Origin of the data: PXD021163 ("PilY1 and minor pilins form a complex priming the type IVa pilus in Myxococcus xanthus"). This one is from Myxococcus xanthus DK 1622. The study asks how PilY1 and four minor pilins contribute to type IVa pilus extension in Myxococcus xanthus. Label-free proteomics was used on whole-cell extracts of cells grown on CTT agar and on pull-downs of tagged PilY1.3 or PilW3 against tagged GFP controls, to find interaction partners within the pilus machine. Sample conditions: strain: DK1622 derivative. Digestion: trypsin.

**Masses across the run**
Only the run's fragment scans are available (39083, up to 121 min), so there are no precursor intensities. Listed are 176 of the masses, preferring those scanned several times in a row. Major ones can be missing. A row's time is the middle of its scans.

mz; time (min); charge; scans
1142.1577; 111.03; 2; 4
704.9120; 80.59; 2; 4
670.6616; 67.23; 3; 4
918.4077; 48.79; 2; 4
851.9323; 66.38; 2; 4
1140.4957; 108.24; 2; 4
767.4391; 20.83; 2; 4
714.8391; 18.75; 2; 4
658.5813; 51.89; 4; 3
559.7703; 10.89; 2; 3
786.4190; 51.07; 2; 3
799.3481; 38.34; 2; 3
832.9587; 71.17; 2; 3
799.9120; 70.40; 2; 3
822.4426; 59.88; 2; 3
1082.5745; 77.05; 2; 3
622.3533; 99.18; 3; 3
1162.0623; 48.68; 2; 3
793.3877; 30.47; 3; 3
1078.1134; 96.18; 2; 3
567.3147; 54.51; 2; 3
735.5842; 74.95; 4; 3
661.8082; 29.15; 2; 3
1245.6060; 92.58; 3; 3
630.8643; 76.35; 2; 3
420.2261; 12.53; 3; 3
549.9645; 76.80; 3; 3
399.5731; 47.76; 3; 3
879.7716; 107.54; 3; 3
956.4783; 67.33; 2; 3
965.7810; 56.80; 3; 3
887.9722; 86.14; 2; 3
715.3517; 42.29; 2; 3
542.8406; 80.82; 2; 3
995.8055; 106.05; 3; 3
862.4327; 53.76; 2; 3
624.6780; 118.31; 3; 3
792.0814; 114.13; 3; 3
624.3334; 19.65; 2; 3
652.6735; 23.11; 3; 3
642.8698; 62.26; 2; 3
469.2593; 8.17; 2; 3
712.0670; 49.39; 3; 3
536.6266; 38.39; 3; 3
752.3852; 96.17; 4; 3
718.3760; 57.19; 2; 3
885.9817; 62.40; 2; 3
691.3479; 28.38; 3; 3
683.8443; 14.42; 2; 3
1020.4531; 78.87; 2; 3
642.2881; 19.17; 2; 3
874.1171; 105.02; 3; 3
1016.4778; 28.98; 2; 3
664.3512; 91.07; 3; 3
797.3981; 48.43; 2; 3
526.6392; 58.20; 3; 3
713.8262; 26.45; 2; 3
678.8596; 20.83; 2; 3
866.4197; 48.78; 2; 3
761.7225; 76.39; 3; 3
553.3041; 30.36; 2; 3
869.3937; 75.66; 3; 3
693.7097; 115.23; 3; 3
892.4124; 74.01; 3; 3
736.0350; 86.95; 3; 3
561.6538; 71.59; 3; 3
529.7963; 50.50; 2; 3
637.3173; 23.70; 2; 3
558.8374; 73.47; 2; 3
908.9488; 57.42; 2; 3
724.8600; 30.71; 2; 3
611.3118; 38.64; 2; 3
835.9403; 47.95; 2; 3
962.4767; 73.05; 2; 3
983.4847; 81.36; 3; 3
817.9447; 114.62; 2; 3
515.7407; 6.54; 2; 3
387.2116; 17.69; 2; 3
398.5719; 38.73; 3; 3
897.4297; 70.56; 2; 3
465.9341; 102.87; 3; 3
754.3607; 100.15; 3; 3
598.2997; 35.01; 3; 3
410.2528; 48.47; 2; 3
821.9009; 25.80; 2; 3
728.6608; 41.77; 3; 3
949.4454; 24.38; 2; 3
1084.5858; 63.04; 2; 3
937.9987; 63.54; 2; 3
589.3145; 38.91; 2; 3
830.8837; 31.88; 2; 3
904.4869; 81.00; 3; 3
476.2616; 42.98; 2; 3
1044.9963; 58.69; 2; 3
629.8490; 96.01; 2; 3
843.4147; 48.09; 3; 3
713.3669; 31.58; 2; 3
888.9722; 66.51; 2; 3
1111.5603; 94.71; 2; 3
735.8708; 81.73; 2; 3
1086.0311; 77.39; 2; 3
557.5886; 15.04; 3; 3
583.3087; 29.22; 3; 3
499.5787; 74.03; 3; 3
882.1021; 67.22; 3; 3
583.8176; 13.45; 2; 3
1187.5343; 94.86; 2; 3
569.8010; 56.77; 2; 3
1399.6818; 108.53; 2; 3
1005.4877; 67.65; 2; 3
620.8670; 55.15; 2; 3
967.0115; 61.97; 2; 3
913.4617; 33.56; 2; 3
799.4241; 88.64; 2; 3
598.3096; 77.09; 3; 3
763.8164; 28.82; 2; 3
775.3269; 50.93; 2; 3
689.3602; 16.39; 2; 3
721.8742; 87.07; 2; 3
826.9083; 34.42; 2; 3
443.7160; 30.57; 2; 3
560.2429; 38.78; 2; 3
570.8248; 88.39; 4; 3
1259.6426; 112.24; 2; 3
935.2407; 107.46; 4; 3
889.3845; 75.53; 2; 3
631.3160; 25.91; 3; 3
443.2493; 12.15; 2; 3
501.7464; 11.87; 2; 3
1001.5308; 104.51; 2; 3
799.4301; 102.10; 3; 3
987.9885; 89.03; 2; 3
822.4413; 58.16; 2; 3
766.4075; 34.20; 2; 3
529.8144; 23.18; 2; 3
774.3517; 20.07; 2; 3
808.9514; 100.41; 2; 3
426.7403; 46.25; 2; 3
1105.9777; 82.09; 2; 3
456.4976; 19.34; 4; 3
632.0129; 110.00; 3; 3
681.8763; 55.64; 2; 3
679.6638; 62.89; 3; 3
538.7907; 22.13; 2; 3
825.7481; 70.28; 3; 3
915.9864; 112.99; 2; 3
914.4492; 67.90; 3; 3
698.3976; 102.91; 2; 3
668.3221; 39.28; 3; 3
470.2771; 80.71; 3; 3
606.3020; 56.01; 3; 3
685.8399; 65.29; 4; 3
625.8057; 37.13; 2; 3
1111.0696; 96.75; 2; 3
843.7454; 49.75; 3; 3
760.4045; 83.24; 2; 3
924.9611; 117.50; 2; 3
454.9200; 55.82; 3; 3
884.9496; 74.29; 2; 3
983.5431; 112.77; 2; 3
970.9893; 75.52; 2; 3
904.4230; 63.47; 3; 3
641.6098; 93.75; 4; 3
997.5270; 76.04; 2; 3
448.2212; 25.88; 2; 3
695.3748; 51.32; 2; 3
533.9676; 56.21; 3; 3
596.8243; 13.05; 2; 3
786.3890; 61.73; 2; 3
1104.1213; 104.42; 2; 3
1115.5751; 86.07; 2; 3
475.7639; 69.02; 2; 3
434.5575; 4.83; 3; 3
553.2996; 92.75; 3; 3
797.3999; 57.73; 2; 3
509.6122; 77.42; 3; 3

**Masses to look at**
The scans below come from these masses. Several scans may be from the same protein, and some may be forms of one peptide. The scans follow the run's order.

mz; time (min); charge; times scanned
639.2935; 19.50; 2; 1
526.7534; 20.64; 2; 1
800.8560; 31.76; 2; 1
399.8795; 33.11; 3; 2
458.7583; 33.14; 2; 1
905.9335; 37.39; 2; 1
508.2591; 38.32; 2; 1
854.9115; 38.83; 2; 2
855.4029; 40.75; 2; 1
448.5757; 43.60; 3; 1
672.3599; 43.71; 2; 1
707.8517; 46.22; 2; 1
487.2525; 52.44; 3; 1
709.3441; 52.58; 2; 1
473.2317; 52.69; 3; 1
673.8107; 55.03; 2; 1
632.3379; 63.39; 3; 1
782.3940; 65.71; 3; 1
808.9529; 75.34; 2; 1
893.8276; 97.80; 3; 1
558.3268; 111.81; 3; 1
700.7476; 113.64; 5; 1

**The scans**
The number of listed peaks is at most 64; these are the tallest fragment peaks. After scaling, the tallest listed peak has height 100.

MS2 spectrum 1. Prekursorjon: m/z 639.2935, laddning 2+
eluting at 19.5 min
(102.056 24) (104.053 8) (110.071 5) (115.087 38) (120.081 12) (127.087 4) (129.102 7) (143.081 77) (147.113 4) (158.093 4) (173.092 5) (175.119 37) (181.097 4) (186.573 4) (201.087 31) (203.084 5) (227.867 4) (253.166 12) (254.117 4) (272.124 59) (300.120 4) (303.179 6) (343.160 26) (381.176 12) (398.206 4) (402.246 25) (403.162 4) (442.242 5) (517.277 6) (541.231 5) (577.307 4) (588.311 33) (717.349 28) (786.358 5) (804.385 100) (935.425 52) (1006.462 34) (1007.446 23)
Ion assignments:
  102.06 imm. E
  104.05 imm. M
  115.09 a2
  143.08 b2
  158.09 y1-NH3
  173.09 int(AE-CO)
  175.12 y1
  201.09 int(AE)
  203.08 int(AM)
  254.12 b3-H2O
  272.12 b3
  303.18 y2
  343.16 b4
  402.25 y3
  403.16 int(AEAM)
  517.28 y4
  588.31 y5
  717.35 y6
  804.39 y7
  935.43 y8
  1006.46 y9
Sequences that fit:
* AAEAMSEADVQR: very high
Protein: DGPF domain protein (MXAN_0680, Q1DEH5)

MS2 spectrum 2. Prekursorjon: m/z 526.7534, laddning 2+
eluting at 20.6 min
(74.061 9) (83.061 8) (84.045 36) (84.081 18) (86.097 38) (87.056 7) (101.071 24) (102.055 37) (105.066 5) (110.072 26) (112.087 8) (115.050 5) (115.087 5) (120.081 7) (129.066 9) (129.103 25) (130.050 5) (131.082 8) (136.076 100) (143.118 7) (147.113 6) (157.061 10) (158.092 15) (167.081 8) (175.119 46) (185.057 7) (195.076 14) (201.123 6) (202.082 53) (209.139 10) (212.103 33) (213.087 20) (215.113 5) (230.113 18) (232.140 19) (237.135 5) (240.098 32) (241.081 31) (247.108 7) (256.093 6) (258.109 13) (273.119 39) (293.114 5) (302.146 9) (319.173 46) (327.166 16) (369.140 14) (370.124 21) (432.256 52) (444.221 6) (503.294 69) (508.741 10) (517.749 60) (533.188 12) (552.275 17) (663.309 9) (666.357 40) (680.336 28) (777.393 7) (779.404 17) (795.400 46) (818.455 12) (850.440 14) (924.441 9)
Ion assignments:
  84.05 imm. E-H2O
  86.10 imm. L/I
  101.07 a1
  102.06 imm. E
  112.09 imm. R-NH3
  136.08 imm. Y
  158.09 y1-NH3
  175.12 y1
  201.12 int(LS)
  215.11 y2-NH3
  230.11 a2
  232.14 y2
  240.10 b2-H2O
  241.08 b2-NH3
  258.11 b2
  293.11 int(EY)
  302.15 y3-NH3
  319.17 y3
  369.14 b3-H2O
  370.12 b3-NH3
  432.26 y4
  503.29 y5
  517.75 prec-H2O 2+
  533.19 b4-NH3
  666.36 y6
  777.39 y7-H2O
  795.40 y7
  924.44 y8
Sequences that fit:
* QEEYALSGR: very high
Protein: Uncharacterized protein TP-0789 domain-containing protein (MXAN_2427, Q1D9M6)

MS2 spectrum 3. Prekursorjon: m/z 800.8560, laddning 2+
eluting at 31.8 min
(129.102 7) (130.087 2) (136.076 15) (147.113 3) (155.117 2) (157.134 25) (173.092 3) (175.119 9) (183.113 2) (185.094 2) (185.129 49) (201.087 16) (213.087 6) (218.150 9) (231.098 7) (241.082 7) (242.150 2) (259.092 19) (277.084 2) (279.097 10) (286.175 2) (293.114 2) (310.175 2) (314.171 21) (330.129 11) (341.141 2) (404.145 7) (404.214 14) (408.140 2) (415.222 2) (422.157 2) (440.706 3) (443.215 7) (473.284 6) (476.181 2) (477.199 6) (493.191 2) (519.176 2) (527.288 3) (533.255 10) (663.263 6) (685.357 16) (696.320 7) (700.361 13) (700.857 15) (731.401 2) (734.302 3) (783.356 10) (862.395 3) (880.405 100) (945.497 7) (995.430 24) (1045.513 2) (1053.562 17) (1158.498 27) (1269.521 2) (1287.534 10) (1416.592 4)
Ion assignments:
  129.10 y1-H2O
  130.09 y1-NH3
  136.08 imm. Y
  147.11 y1
  157.13 a2
  173.09 int(AE-CO)
  185.09 int(PS)
  185.13 b2
  201.09 int(AE)
  213.09 int(DP)
  218.15 y2
  231.10 int(EE-CO)
  241.08 int(EE-H2O)
  259.09 int(EE)
  279.10 int(YD)
  286.18 a3
  293.11 int(EY)
  314.17 b3
  330.13 int(AEE)
  404.15 int(EEY-H2O)
  404.21 y4
  408.14 int(EYD)
  415.22 a4
  422.16 int(EEY)
  440.71 y8 2+
  443.22 b4
  477.20 int(PSYE)
  493.19 int(AEEY)
  533.26 y5
  663.26 int(PSYEGE)
  696.32 y6
  783.36 y7
  862.40 y8-H2O
  880.41 y8
  995.43 y9
  1158.50 y10
  1269.52 y11-H2O
  1287.53 y11
  1416.59 y12
Sequences that fit:
* LAEEYDPSYEGEAK: very high
Protein: Uncharacterized protein TP-0789 domain-containing protein (MXAN_2427, Q1D9M6)

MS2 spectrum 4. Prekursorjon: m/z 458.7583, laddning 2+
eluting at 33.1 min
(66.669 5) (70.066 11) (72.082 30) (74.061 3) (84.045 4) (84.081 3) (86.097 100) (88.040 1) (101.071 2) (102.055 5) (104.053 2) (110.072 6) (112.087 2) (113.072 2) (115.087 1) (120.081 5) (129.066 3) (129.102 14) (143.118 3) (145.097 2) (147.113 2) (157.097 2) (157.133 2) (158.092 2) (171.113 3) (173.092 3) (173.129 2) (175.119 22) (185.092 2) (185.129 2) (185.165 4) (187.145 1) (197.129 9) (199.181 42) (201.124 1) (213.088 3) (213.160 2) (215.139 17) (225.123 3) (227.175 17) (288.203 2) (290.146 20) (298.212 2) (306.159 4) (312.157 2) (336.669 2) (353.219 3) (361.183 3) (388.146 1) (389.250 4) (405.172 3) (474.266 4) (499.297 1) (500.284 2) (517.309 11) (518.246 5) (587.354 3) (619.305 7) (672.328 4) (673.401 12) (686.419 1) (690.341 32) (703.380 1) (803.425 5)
Ion assignments:
  74.06 imm. T
  86.10 imm. L/I
  88.04 imm. D
  112.09 imm. R-NH3
  145.10 int(AT-CO)
  157.13 int(LA-CO)
  158.09 y1-NH3
  173.09 int(AT)
  175.12 y1
  185.13 int(LA)
  187.15 int(TI-CO)
  197.13 int(TI-H2O)
  199.18 a2
  215.14 int(TI)
  227.18 b2
  290.15 y2
  298.21 b3
  336.67 y6-H2O 2+
  388.15 y3-NH3
  405.17 y3
  619.31 y5
  672.33 y6-H2O
  690.34 y6
  803.43 y7
Sequences that fit:
* LLATIDDR: very high
Protein: Uncharacterized protein TP-0789 domain-containing protein (MXAN_2427, Q1D9M6)

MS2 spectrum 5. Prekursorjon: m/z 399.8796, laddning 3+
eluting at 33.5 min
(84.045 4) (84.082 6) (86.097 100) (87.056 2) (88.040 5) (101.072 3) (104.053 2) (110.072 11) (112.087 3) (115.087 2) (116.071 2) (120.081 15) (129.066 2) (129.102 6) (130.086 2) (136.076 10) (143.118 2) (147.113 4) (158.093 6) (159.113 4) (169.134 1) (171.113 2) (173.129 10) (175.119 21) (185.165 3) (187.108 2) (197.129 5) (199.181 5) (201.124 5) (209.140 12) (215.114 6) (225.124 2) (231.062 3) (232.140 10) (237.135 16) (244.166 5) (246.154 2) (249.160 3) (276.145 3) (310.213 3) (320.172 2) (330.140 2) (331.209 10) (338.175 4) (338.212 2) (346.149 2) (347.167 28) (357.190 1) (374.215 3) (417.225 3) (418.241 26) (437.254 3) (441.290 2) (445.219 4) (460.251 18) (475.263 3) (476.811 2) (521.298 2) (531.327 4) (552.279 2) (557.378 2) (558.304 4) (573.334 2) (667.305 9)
Ion assignments: none made
Sequences that fit: unknown

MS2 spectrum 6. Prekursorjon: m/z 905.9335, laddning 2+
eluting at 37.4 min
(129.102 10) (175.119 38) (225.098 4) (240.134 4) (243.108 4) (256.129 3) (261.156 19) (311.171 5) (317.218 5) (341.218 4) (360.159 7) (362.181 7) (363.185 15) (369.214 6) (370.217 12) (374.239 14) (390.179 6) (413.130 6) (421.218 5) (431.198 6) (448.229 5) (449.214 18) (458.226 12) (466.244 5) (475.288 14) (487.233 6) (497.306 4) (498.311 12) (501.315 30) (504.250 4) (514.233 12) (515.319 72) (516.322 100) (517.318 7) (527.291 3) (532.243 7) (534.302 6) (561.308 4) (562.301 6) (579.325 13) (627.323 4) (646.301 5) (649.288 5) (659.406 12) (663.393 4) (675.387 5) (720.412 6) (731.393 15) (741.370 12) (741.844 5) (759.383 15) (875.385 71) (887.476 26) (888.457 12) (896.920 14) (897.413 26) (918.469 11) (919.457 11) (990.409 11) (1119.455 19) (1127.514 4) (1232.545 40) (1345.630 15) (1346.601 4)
Ion assignments:
  175.12 y1
  311.17 b3-H2O
  448.23 b4-H2O
  449.21 b4-NH3
  466.24 b4
  561.31 b5-H2O
  562.30 b5-NH3
  579.33 b5
  649.29 y6
  675.39 b6-NH3
  741.84 y13 2+
  875.39 y8
  896.92 prec-H2O 2+
  897.41 prec-NH3 2+
  918.47 b8-H2O
  919.46 b8-NH3
  990.41 y9
  1119.46 y10
  1232.55 y11
  1345.63 y12
Sequences that fit:
* QLSHILEDPEASSNDR: very high
Protein: Fumarate hydratase class I (fumB, Q1D7K8)

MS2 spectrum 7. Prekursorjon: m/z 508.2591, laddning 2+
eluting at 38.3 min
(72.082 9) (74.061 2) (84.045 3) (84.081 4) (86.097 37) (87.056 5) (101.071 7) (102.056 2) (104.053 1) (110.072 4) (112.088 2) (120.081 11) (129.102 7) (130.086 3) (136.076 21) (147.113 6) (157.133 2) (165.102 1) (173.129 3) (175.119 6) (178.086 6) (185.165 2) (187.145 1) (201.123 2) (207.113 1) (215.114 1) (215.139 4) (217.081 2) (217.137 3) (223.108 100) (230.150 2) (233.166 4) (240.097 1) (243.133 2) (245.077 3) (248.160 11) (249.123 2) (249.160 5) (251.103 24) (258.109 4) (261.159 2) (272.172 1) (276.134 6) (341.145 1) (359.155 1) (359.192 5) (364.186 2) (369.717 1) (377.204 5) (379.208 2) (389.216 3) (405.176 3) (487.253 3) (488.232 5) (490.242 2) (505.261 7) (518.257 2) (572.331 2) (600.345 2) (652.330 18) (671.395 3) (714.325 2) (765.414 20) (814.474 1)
Ion assignments:
  74.06 imm. T
  84.05 imm. E-H2O
  84.08 imm. K-NH3
  86.10 imm. L/I
  101.07 imm. Q
  102.06 imm. E
  120.08 imm. F
  129.10 y1-H2O
  130.09 y1-NH3
  136.08 imm. Y
  147.11 y1
  223.11 a2
  230.15 y2-H2O
  233.17 int(LF-CO)
  240.10 int(QE-H2O)
  248.16 y2
  251.10 b2
  258.11 int(QE)
  261.16 int(LF)
  276.13 int(FQ)
  341.15 int(QET-H2O)
  359.16 int(QET)
  359.19 y3-H2O
  364.19 b3
  377.20 y3
  389.22 int(LFQ)
  405.18 int(FQE)
  487.25 y4-H2O
  488.23 y4-NH3
  505.26 y4
  518.26 int(LFQE)
  652.33 y5
  765.41 y6
Sequences that fit:
* SYLFQETK: very high
Protein: Fumarate hydratase class I (fumB, Q1D7K8)

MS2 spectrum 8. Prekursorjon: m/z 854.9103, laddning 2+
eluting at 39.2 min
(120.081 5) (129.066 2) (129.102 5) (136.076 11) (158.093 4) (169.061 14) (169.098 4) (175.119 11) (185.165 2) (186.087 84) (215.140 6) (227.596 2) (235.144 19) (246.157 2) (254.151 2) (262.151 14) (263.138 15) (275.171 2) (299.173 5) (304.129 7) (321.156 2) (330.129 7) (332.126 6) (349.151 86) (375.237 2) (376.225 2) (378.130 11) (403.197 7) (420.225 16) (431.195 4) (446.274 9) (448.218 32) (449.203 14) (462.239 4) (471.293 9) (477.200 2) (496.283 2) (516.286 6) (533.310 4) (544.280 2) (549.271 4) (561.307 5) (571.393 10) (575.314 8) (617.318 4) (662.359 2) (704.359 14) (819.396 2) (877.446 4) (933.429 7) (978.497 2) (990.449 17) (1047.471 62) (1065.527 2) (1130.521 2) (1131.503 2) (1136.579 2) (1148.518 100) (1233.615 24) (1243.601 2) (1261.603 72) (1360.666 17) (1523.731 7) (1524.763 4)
Ion assignments:
  136.08 imm. Y
  158.09 a2
  169.06 b2-NH3
  175.12 y1
  186.09 b2
  215.14 int(IT)
  235.14 int(YV-CO)
  262.15 y2
  263.14 int(YV)
  321.16 a3
  330.13 int(EEA)
  332.13 b3-NH3
  349.15 b3
  375.24 y3
  376.23 int(YVI)
  420.23 a4
  431.20 b4-NH3
  446.27 y4
  448.22 b4
  533.31 a5
  544.28 b5-NH3
  561.31 b5
  575.31 y5
  662.36 b6
  704.36 y6
  933.43 y8
  990.45 y9
  1047.47 y10
  1130.52 y11-H2O
  1131.50 y11-NH3
  1148.52 y11
  1243.60 y12-H2O
  1261.60 y12
  1360.67 y13
  1523.73 y14
Sequences that fit:
* GQYVITGGNDEEAISR: very high
Protein: Fumarate hydratase class I (fumB, Q1D7K8)
Probable second peptide in the scan: FNDVPASTGYGEPVQK, 2+, precursor 854.91. Ions: y2 275.17, y4 471.29, y8 877.45, y10 1065.53, y12 1233.62

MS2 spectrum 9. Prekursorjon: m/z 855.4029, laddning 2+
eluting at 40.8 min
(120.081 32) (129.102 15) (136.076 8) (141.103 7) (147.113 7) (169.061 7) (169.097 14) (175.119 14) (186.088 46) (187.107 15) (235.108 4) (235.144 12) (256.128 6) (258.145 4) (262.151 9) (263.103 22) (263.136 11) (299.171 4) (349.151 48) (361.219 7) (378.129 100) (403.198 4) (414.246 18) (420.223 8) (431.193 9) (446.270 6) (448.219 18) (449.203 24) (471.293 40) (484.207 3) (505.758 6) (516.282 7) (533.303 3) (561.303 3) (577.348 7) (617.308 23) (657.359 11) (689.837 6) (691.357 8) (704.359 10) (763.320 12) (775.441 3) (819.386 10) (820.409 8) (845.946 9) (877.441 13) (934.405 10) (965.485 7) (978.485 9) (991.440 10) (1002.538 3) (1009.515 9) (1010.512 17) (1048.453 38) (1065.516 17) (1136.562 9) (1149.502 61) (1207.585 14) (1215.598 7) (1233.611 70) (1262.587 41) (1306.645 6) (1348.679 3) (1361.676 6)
Relative to scan 8, this peptide measures about 0.99 Da heavier. The peaks in common include that scan's b2, b3, b4, b5, y1, y2, y4 and y6. Shifted by that mass: that scan's y8 to 934.41, y9 to 991.44, y10 to 1048.45, y11 to 1149.50, y12 to 1262.59.
Ion assignments:
  136.08 imm. Y
  169.06 b2-NH3
  175.12 y1
  186.09 b2
  262.15 y2
  349.15 b3
  420.22 a4
  431.19 b4-NH3
  446.27 y4
  448.22 b4
  561.30 b5
  704.36 y6
  819.39 y7
  934.41 y8
  991.44 y9
  1048.45 y10
  1149.50 y11
  1262.59 y12
Sequences that fit:
* GQYVITGGN[Deamidated]DEEAISR: very high
Protein: Fumarate hydratase class I (fumB, Q1D7K8)

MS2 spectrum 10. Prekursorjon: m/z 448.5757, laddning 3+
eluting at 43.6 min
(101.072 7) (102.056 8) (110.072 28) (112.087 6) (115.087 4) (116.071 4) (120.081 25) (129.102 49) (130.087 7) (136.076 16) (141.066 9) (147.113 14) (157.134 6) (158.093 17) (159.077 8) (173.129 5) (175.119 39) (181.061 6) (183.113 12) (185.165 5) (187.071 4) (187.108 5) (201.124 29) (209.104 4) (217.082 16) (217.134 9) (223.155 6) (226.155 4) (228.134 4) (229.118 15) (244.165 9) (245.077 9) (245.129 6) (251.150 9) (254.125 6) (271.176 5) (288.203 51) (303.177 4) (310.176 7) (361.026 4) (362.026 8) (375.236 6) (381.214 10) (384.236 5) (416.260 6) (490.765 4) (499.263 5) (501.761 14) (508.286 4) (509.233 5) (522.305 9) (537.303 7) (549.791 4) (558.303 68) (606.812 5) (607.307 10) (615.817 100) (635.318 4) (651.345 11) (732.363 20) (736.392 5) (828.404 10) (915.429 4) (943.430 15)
Ion assignments:
  102.06 imm. E
  112.09 imm. R-NH3
  158.09 y1-NH3
  175.12 y1
  201.12 a2
  217.08 int(SE)
  228.13 int(LN)
  229.12 b2
  271.18 y2-NH3
  288.20 y2
  384.24 int(LNR)
  499.26 int(DLNR)
  501.76 y8 2+
  549.79 y9-NH3 2+
  558.30 y9 2+
  606.81 y10-H2O 2+
  607.31 y10-NH3 2+
  615.82 y10 2+
  635.32 y5
Sequences that fit:
* IDLNRPMSEIR: very high
Protein: Fumarate hydratase class I (fumB, Q1D7K8)

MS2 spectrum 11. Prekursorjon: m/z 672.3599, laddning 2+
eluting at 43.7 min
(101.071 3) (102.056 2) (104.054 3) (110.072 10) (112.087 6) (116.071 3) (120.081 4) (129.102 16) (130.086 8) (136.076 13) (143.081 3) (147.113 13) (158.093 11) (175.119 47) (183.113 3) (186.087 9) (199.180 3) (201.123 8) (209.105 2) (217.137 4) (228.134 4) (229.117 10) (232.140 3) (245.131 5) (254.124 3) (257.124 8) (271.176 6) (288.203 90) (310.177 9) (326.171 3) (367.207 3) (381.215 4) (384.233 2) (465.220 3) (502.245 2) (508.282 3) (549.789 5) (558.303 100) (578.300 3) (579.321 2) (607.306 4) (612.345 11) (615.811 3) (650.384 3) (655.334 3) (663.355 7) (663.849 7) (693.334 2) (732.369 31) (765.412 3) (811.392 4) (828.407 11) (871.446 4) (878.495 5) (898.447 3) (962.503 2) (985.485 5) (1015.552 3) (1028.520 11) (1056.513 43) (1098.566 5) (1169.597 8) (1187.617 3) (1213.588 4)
The same neutral mass as scan 10, in a different charge state and at about the same time. Recurring here: that scan's b2, y1, y2, y9 2+ and y10 2+.
Ion assignments:
  102.06 imm. E
  104.05 imm. M
  112.09 imm. R-NH3
  158.09 y1-NH3
  175.12 y1
  201.12 a2
  228.13 int(LN)
  229.12 b2
  271.18 y2-NH3
  288.20 y2
  384.23 int(LNR)
  549.79 y9-NH3 2+
  558.30 y9 2+
  607.31 y10-NH3 2+
  612.35 b5
  615.81 y10 2+
  663.36 prec-H2O 2+
  663.85 prec-NH3 2+
  732.37 y6
  871.45 y7-NH3
  985.49 y8-NH3
  1028.52 a9
  1056.51 b9
  1098.57 y9-NH3
  1169.60 b10
  1213.59 y10-NH3
Sequences that fit:
* IDLNRPMSEIR: very high
Protein: Fumarate hydratase class I (fumB, Q1D7K8)

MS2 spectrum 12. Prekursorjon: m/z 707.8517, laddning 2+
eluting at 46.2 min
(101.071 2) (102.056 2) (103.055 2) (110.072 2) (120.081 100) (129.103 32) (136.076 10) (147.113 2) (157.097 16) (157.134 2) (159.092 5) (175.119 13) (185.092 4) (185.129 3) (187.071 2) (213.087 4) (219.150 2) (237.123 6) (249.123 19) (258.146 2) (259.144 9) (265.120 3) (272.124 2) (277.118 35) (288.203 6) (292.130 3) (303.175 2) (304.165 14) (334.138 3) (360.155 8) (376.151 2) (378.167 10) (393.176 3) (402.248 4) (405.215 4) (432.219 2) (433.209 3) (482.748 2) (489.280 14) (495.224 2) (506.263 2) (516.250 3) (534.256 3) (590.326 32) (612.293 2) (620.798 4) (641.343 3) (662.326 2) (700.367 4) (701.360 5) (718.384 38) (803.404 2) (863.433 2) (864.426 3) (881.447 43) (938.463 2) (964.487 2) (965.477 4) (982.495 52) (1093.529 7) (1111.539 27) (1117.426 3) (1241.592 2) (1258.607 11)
Ion assignments:
  101.07 imm. Q
  102.06 imm. E
  120.08 imm. F
  129.10 a2
  136.08 imm. Y
  157.10 b2
  175.12 y1
  237.12 int(TY-CO)
  249.12 int(FE-CO)
  265.12 int(TY)
  277.12 int(FE)
  288.20 y2
  292.13 int(YQ)
  304.17 b3
  360.16 int(FET-H2O)
  378.17 int(FET)
  393.18 int(TYQ)
  402.25 y3
  405.22 a4
  432.22 y7-H2O 2+
  433.21 b4
  482.75 y8-H2O 2+
  489.28 y4
  506.26 a5
  516.25 b5-H2O
  534.26 b5
  590.33 y5
  620.80 y10-H2O 2+
  700.37 y6-H2O
  701.36 y6-NH3
  718.38 y6
  863.43 y7-H2O
  864.43 y7-NH3
  881.45 y7
  964.49 y8-H2O
  965.48 y8-NH3
  982.50 y8
  1093.53 y9-H2O
  1111.54 y9
  1241.59 y10-NH3
  1258.61 y10
Sequences that fit:
* GVFETYQTSNLR: very high
Protein: Fumarate hydratase class I (fumB, Q1D7K8)

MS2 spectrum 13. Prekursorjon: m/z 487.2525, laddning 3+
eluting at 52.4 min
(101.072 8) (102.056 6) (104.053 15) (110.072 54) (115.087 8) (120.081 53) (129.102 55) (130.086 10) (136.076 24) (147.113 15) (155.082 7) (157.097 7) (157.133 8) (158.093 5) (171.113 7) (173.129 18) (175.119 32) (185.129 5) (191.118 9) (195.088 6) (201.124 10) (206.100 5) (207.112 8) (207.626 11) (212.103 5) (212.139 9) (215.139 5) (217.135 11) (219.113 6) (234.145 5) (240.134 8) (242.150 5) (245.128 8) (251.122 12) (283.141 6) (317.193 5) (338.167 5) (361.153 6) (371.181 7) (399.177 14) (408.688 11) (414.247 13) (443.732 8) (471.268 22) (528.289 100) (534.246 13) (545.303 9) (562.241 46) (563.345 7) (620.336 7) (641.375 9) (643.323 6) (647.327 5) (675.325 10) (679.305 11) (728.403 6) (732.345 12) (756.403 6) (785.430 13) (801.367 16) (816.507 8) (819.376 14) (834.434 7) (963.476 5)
Ion assignments:
  110.07 imm. H
  120.08 imm. F
  136.08 imm. Y
  155.08 int(GP)
  158.09 y1-NH3
  171.11 int(LG)
  173.13 int(SI-CO)
  175.12 y1
  195.09 b2
  201.12 int(SI)
  207.63 y4 2+
  212.10 int(GGP)
  240.13 int(PAA)
  283.14 int(GGPA)
  317.19 y3
  338.17 b6 2+
  371.18 a4
  399.18 b4
  414.25 y4
  471.27 y5
  528.29 y6
  534.25 a5
  562.24 b5
  641.38 y7
  643.32 b14 2+
  647.33 a6
  675.33 b6
  728.40 y8
  732.35 b7
  785.43 y9
  801.37 b8-H2O
  819.38 b8
Sequences that fit:
* HGGFYLGSIGGPAAR: very high
Protein: Fumarate hydratase class I (fumB, Q1D7K8)

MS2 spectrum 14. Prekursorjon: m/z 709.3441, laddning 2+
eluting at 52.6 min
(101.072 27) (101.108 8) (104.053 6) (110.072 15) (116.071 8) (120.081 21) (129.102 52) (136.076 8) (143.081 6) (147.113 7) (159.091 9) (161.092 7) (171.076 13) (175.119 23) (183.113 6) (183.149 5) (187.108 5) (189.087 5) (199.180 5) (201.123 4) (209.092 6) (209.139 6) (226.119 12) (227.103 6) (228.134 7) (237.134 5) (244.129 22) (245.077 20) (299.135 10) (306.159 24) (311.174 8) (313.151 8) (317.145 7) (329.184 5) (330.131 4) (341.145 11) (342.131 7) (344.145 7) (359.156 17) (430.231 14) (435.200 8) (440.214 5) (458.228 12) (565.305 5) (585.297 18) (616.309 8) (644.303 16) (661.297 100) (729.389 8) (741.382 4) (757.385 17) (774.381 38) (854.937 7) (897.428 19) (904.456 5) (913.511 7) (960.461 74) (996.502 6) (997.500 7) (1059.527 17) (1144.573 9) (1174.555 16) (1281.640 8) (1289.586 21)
Ion assignments:
  101.11 a1
  104.05 imm. M
  159.09 imm. W
  175.12 y1
  226.12 b2-H2O
  227.10 b2-NH3
  244.13 b2
  306.16 y2
  330.13 int(DDV)
  341.15 b3-H2O
  342.13 b3-NH3
  359.16 b3
  430.23 a4
  435.20 y3
  440.21 b4-H2O
  458.23 b4
  616.31 a5
  644.30 b5
  661.30 y5
  729.39 a6
  757.39 b6
  774.38 y6
  960.46 y7
  1059.53 y8
  1174.56 y9
  1289.59 y10
Sequences that fit:
* KDDVWIPEEMR: very high
Protein: Uncharacterized protein TP-0789 domain-containing protein (MXAN_2427, Q1D9M6)

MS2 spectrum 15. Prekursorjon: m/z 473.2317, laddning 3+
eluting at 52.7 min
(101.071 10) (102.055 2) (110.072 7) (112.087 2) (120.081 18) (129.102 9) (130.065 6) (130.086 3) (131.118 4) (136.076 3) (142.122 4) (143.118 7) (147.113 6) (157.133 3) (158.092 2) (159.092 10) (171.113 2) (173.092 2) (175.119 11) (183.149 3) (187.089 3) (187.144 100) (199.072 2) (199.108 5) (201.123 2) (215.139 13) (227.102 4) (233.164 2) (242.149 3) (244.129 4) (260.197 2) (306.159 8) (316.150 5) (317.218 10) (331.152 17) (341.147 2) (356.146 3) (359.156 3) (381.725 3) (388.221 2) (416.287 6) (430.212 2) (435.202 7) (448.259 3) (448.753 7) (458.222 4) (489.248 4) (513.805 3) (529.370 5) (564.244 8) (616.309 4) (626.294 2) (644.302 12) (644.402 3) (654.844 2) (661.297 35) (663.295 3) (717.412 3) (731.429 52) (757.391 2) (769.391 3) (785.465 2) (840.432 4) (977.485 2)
The same neutral mass as scan 14, in a different charge state and at about the same time. Recurring here: that scan's b3, b4, b5, b6, y1, y2, y3 and y5.
Ion assignments:
  102.06 imm. E
  112.09 imm. R-NH3
  158.09 y1-NH3
  159.09 imm. W
  175.12 y1
  227.10 b2-NH3
  244.13 b2
  306.16 y2
  331.15 y5 2+
  341.15 b3-H2O
  356.15 int(PEE)
  359.16 b3
  435.20 y3
  458.22 b4
  564.24 y4
  616.31 a5
  626.29 b5-H2O
  644.30 b5
  661.30 y5
  757.39 b6
Sequences that fit:
* KDDVWIPEEMR: very high
Protein: Uncharacterized protein TP-0789 domain-containing protein (MXAN_2427, Q1D9M6)

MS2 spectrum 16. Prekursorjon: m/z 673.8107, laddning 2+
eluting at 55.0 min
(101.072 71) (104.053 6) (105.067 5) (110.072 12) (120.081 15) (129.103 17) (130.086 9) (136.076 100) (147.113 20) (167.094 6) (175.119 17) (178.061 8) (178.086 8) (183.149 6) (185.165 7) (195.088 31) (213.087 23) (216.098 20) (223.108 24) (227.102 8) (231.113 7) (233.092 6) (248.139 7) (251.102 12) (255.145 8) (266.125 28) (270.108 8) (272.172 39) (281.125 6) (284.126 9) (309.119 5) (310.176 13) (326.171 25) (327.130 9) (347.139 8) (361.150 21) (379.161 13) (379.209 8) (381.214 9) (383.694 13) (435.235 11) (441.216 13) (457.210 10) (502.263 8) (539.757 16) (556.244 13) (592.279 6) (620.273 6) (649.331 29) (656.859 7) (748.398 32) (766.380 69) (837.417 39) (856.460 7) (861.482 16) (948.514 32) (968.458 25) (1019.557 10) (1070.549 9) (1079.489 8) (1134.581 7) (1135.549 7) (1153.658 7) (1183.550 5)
Ion assignments:
  101.07 imm. Q
  104.05 imm. M
  129.10 y1-H2O
  130.09 y1-NH3
  136.08 imm. Y
  147.11 y1
  216.10 int(SQ)
  223.11 a2
  233.09 b2-H2O
  251.10 b2
  310.18 y2
  326.17 int(PLD)
  347.14 int(SQM)
  361.15 b3-H2O
  379.16 b3
  383.69 y6 2+
  441.22 y3
  457.21 int(PLDM)
  539.76 y9-H2O 2+
  556.24 y4
  592.28 y10 2+
  620.27 int(PLDMY)
  766.38 y6
  837.42 y7
  968.46 y8
  1079.49 y9-NH3
  1183.55 y10
Sequences that fit:
* YSQMAPLDMYK: very high
Protein: Fumarate hydratase class I (fumB, Q1D7K8)
Probable second peptide in the scan: GGPDASLVFTEPR, 2+, precursor 673.34. Ions: y1 175.12, y2 272.17, b4 327.13, y4 502.26, y5 649.33, y6 748.40, y7 861.48, y8 948.51, y9 1019.56, y10 1134.58

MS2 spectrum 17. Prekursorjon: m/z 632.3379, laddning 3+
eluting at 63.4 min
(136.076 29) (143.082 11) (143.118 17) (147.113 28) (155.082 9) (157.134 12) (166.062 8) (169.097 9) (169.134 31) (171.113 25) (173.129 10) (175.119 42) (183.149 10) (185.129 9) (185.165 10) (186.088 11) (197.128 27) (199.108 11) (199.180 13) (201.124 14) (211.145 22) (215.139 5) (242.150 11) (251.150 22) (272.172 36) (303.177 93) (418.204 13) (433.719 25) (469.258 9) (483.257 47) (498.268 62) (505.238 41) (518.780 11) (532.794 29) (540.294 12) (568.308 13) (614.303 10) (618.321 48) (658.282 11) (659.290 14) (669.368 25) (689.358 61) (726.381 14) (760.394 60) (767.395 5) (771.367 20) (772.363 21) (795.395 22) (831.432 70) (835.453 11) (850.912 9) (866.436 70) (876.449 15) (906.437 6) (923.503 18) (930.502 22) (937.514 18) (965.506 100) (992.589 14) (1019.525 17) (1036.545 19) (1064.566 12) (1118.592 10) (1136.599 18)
Ion assignments:
  143.08 int(AA)
  143.12 int(AV-CO)
  157.13 int(AL-CO)
  171.11 int(AV)
  175.12 y1
  185.13 int(AL)
  199.11 int(PT)
  201.12 a2
  242.15 int(VAA)
  303.18 y2
  418.20 y3
  433.72 b8 2+
  483.26 b9 2+
  505.24 y4
  532.79 b10 2+
  568.31 b11 2+
  618.32 y5
  689.36 y6
  760.39 y7
  795.40 b7
  831.43 y8
  866.44 b8
  930.50 y9
  937.51 a9
  965.51 b9
  1064.57 b10
  1118.59 b11-NH3
Sequences that fit:
* VERPTPDAVVAAALSDQR: very high
Protein: Glycosyl transferase, group 1 family protein (MXAN_4712, Q1D399)
Probable second peptide in the scan: IHYEDIPTPVLDPEPR, 3+, precursor 630.99. Ions: b2 251.15, y2 272.17, y4 498.27, b5 658.28, y6 726.38, b6 771.37

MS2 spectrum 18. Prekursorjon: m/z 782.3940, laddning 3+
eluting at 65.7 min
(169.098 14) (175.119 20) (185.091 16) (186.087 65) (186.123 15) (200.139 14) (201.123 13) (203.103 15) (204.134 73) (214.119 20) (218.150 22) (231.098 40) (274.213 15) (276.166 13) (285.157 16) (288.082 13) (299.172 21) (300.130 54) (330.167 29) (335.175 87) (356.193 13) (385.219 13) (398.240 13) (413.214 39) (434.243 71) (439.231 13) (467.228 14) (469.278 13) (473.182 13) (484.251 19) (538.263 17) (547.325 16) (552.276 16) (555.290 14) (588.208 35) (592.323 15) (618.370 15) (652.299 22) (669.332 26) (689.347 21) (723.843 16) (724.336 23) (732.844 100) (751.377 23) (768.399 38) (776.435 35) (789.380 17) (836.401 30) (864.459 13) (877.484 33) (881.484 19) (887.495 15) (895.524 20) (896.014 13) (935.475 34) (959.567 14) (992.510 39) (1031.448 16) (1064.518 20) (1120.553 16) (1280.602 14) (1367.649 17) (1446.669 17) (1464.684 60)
Ion assignments:
  185.09 int(PS)
  186.09 b2
  186.12 y2-H2O
  204.13 y2
  214.12 int(GGV)
  285.16 int(AGGV)
  299.17 int(ANI)
  300.13 b3
  335.18 y3
  385.22 a4
  413.21 b4
  434.24 y4
  467.23 b5-NH3
  473.18 int(PSC[Carbamidomethyl]Q)
  484.25 b5
  538.26 b6-NH3
  547.33 y5
  552.28 y11-NH3 2+
  555.29 b6
  588.21 int(PSC[Carbamidomethyl]QD)
  618.37 y6
  652.30 b8-NH3
  669.33 b8
  723.84 y14-H2O 2+
  724.34 y14-NH3 2+
  732.84 y14 2+
  751.38 b9-NH3
  768.40 b9
  776.44 y8
  789.38 y15 2+
  864.46 b10-NH3
  877.48 y9
  881.48 b10
  992.51 y10
  1280.60 y12
  1446.67 y14-H2O
  1464.68 y14
Sequences that fit:
* NANIAAGGVLPSC[Carbamidomethyl]QDTGTAIVMGK: very high
Protein: Fumarate hydratase class I (fumB, Q1D7K8)

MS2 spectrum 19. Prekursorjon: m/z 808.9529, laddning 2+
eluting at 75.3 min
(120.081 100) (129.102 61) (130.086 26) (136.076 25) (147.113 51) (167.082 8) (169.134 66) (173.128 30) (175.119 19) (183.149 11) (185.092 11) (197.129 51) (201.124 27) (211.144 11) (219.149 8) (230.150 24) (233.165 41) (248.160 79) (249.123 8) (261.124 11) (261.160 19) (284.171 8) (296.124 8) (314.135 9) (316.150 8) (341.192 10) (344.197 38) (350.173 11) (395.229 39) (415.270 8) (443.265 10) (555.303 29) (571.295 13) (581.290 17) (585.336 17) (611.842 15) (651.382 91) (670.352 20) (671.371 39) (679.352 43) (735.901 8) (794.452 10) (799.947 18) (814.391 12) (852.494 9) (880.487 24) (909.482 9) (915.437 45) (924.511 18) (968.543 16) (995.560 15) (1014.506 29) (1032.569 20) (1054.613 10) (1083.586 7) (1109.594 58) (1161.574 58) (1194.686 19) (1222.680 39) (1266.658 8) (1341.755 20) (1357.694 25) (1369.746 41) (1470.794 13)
Ion assignments:
  120.08 imm. F
  129.10 y1-H2O
  130.09 y1-NH3
  147.11 y1
  173.13 a2
  183.15 int(PL-CO)
  201.12 b2
  211.14 int(PL)
  230.15 y2-H2O
  248.16 y2
  249.12 int(FT)
  316.15 b3
  395.23 y3
  555.30 b10 2+
  585.34 b5
  611.84 b11 2+
  651.38 y11 2+
  735.90 b13 2+
  799.95 prec-H2O 2+
  924.51 b8
  995.56 b9
  1032.57 y9
  1109.59 b10
  1194.69 a11
  1222.68 b11
  1341.76 a12
  1369.75 b12
  1470.79 b13
Sequences that fit:
* TVDLRPLEANLFTK: very high
Protein: Uncharacterized protein TP-0789 domain-containing protein (MXAN_2427, Q1D9M6)
Probable second peptide in the scan: FIPVFVTENMVGHK, 2+, precursor 809.42. Ions: b2 261.16, y2 284.17, y3 341.19, y7 814.39, y8 915.44, y9 1014.51, y10 1161.57, y12 1357.69

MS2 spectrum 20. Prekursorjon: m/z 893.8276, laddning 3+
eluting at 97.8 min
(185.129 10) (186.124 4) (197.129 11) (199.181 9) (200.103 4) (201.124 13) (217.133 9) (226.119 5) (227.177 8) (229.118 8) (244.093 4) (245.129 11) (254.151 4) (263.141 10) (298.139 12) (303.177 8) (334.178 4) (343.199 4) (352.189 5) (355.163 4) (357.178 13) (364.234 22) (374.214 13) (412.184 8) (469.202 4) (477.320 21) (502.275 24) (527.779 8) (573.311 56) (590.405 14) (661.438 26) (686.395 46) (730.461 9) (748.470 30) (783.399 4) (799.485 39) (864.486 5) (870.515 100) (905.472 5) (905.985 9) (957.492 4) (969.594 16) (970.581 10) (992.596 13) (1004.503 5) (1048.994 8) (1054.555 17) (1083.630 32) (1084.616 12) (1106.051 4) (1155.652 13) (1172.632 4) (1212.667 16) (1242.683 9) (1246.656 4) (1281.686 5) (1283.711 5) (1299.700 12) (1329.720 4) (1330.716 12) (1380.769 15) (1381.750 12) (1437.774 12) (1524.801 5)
Ion assignments:
  185.13 int(LA)
  199.18 a2
  200.10 int(AQ)
  217.13 int(PF-CO)
  226.12 int(GPA)
  227.18 b2
  244.09 int(EN)
  245.13 int(PF)
  298.14 int(PAE)
  303.18 y2
  355.16 int(GPAE)
  364.23 b3
  374.21 y3
  412.18 int(PAEN)
  477.32 b4
  502.28 y4
  573.31 y5
  590.41 b5
  661.44 b6
  686.40 y6
  730.46 b7-H2O
  748.47 b7
  799.49 y7
  870.52 y8
  905.47 b17 2+
  957.49 y18-H2O 2+
  969.59 y9
  992.60 b9
  1083.63 y10
  1155.65 b10
  1212.67 y11
  1242.68 b11
  1281.69 b12-H2O
  1283.71 y12
  1299.70 b12
  1380.77 y13
  1437.77 y14
  1524.80 y15
Sequences that fit:
* ILHLLASPFYSGPAENVALLAQAQR: very high
Protein: Glycosyl transferase, group 1 family protein (MXAN_4712, Q1D399)

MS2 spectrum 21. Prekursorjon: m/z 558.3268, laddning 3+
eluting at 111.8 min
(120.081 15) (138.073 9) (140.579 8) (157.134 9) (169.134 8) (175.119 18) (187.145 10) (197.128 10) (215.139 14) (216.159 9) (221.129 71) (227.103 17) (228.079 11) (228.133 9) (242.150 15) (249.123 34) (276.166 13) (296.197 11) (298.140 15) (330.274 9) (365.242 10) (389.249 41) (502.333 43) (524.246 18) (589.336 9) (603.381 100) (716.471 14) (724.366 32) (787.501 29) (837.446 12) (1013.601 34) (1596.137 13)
Ion assignments:
  120.08 imm. F
  175.12 y1
  187.15 int(LT-CO)
  197.13 int(LT-H2O)
  215.14 int(LT)
  221.13 a2
  227.10 int(PE)
  228.13 int(QV)
  242.15 int(LQ)
  249.12 b2
  276.17 y2
  298.14 int(APE)
  389.25 y3
  502.33 y4
  589.34 b5
  603.38 y5
  716.47 y6
  787.50 y7
  1013.60 y9
Sequences that fit:
* TFLQVAPEALTLLTR: very high
Protein: Fumarate hydratase class I (fumB, Q1D7K8)

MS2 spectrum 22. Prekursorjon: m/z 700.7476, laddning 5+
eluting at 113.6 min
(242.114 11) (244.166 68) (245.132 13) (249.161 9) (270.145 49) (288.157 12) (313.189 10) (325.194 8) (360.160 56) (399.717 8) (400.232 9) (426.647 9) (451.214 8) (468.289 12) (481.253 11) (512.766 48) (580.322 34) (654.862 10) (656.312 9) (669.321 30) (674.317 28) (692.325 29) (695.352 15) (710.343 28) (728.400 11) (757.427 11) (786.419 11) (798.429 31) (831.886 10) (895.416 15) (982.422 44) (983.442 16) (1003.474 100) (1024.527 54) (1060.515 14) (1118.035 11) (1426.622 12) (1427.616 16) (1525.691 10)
Ion assignments: none made
Sequences that fit: no confident match

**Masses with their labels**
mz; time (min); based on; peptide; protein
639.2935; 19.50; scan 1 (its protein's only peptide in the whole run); AAEAMSEADVQR; DGPF domain protein (Q1DEH5) (rests on one peptide)
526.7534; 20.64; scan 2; QEEYALSGR; Uncharacterized protein TP-0789 domain-containing protein (Q1D9M6)
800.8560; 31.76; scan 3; LAEEYDPSYEGEAK; Uncharacterized protein TP-0789 domain-containing protein (Q1D9M6)
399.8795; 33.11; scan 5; unlabelled; -
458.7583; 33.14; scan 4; LLATIDDR; Uncharacterized protein TP-0789 domain-containing protein (Q1D9M6)
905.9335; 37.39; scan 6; QLSHILEDPEASSNDR; fumB
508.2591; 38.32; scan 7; SYLFQETK; fumB
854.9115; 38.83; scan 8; GQYVITGGNDEEAISR; fumB
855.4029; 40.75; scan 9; GQYVITGGN[Deamidated]DEEAISR; fumB
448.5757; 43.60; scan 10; IDLNRPMSEIR; fumB
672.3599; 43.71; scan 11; IDLNRPMSEIR; fumB
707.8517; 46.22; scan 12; GVFETYQTSNLR; fumB
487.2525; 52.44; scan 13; HGGFYLGSIGGPAAR; fumB
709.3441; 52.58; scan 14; KDDVWIPEEMR; Uncharacterized protein TP-0789 domain-containing protein (Q1D9M6)
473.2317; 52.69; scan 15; KDDVWIPEEMR; Uncharacterized protein TP-0789 domain-containing protein (Q1D9M6)
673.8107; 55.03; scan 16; YSQMAPLDMYK; fumB
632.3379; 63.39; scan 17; VERPTPDAVVAAALSDQR; Glycosyl transferase, group 1 family protein (Q1D399)
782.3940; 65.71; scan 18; NANIAAGGVLPSC[Carbamidomethyl]QDTGTAIVMGK; fumB
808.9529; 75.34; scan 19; TVDLRPLEANLFTK; Uncharacterized protein TP-0789 domain-containing protein (Q1D9M6)
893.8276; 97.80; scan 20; ILHLLASPFYSGPAENVALLAQAQR; Glycosyl transferase, group 1 family protein (Q1D399)
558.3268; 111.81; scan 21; TFLQVAPEALTLLTR; fumB
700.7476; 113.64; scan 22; unlabelled; -

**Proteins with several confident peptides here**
- Scans 2, 3, 4, 14, 15 and 19: 5 peptides of Uncharacterized protein TP-0789 domain-containing protein (MXAN_2427, Q1D9M6). These scans cover residues 33-40, 134-147, 185-193, 212-222 and 239-252 of its 260 residues.
- Scans 6, 7, 8, 9, 10, 11, 12, 13, 16, 18 and 21: 9 peptides of Fumarate hydratase class I (fumB, Q1D7K8). These scans cover residues 60-74, 91-106, 115-138, 140-178, 215-222, 383-393 and 499-513 of its 569 residues.
- Scans 17 and 20: 2 peptides of Glycosyl transferase, group 1 family protein (MXAN_4712, Q1D399). These scans cover residues 3-27 and 299-316 of its 342 residues.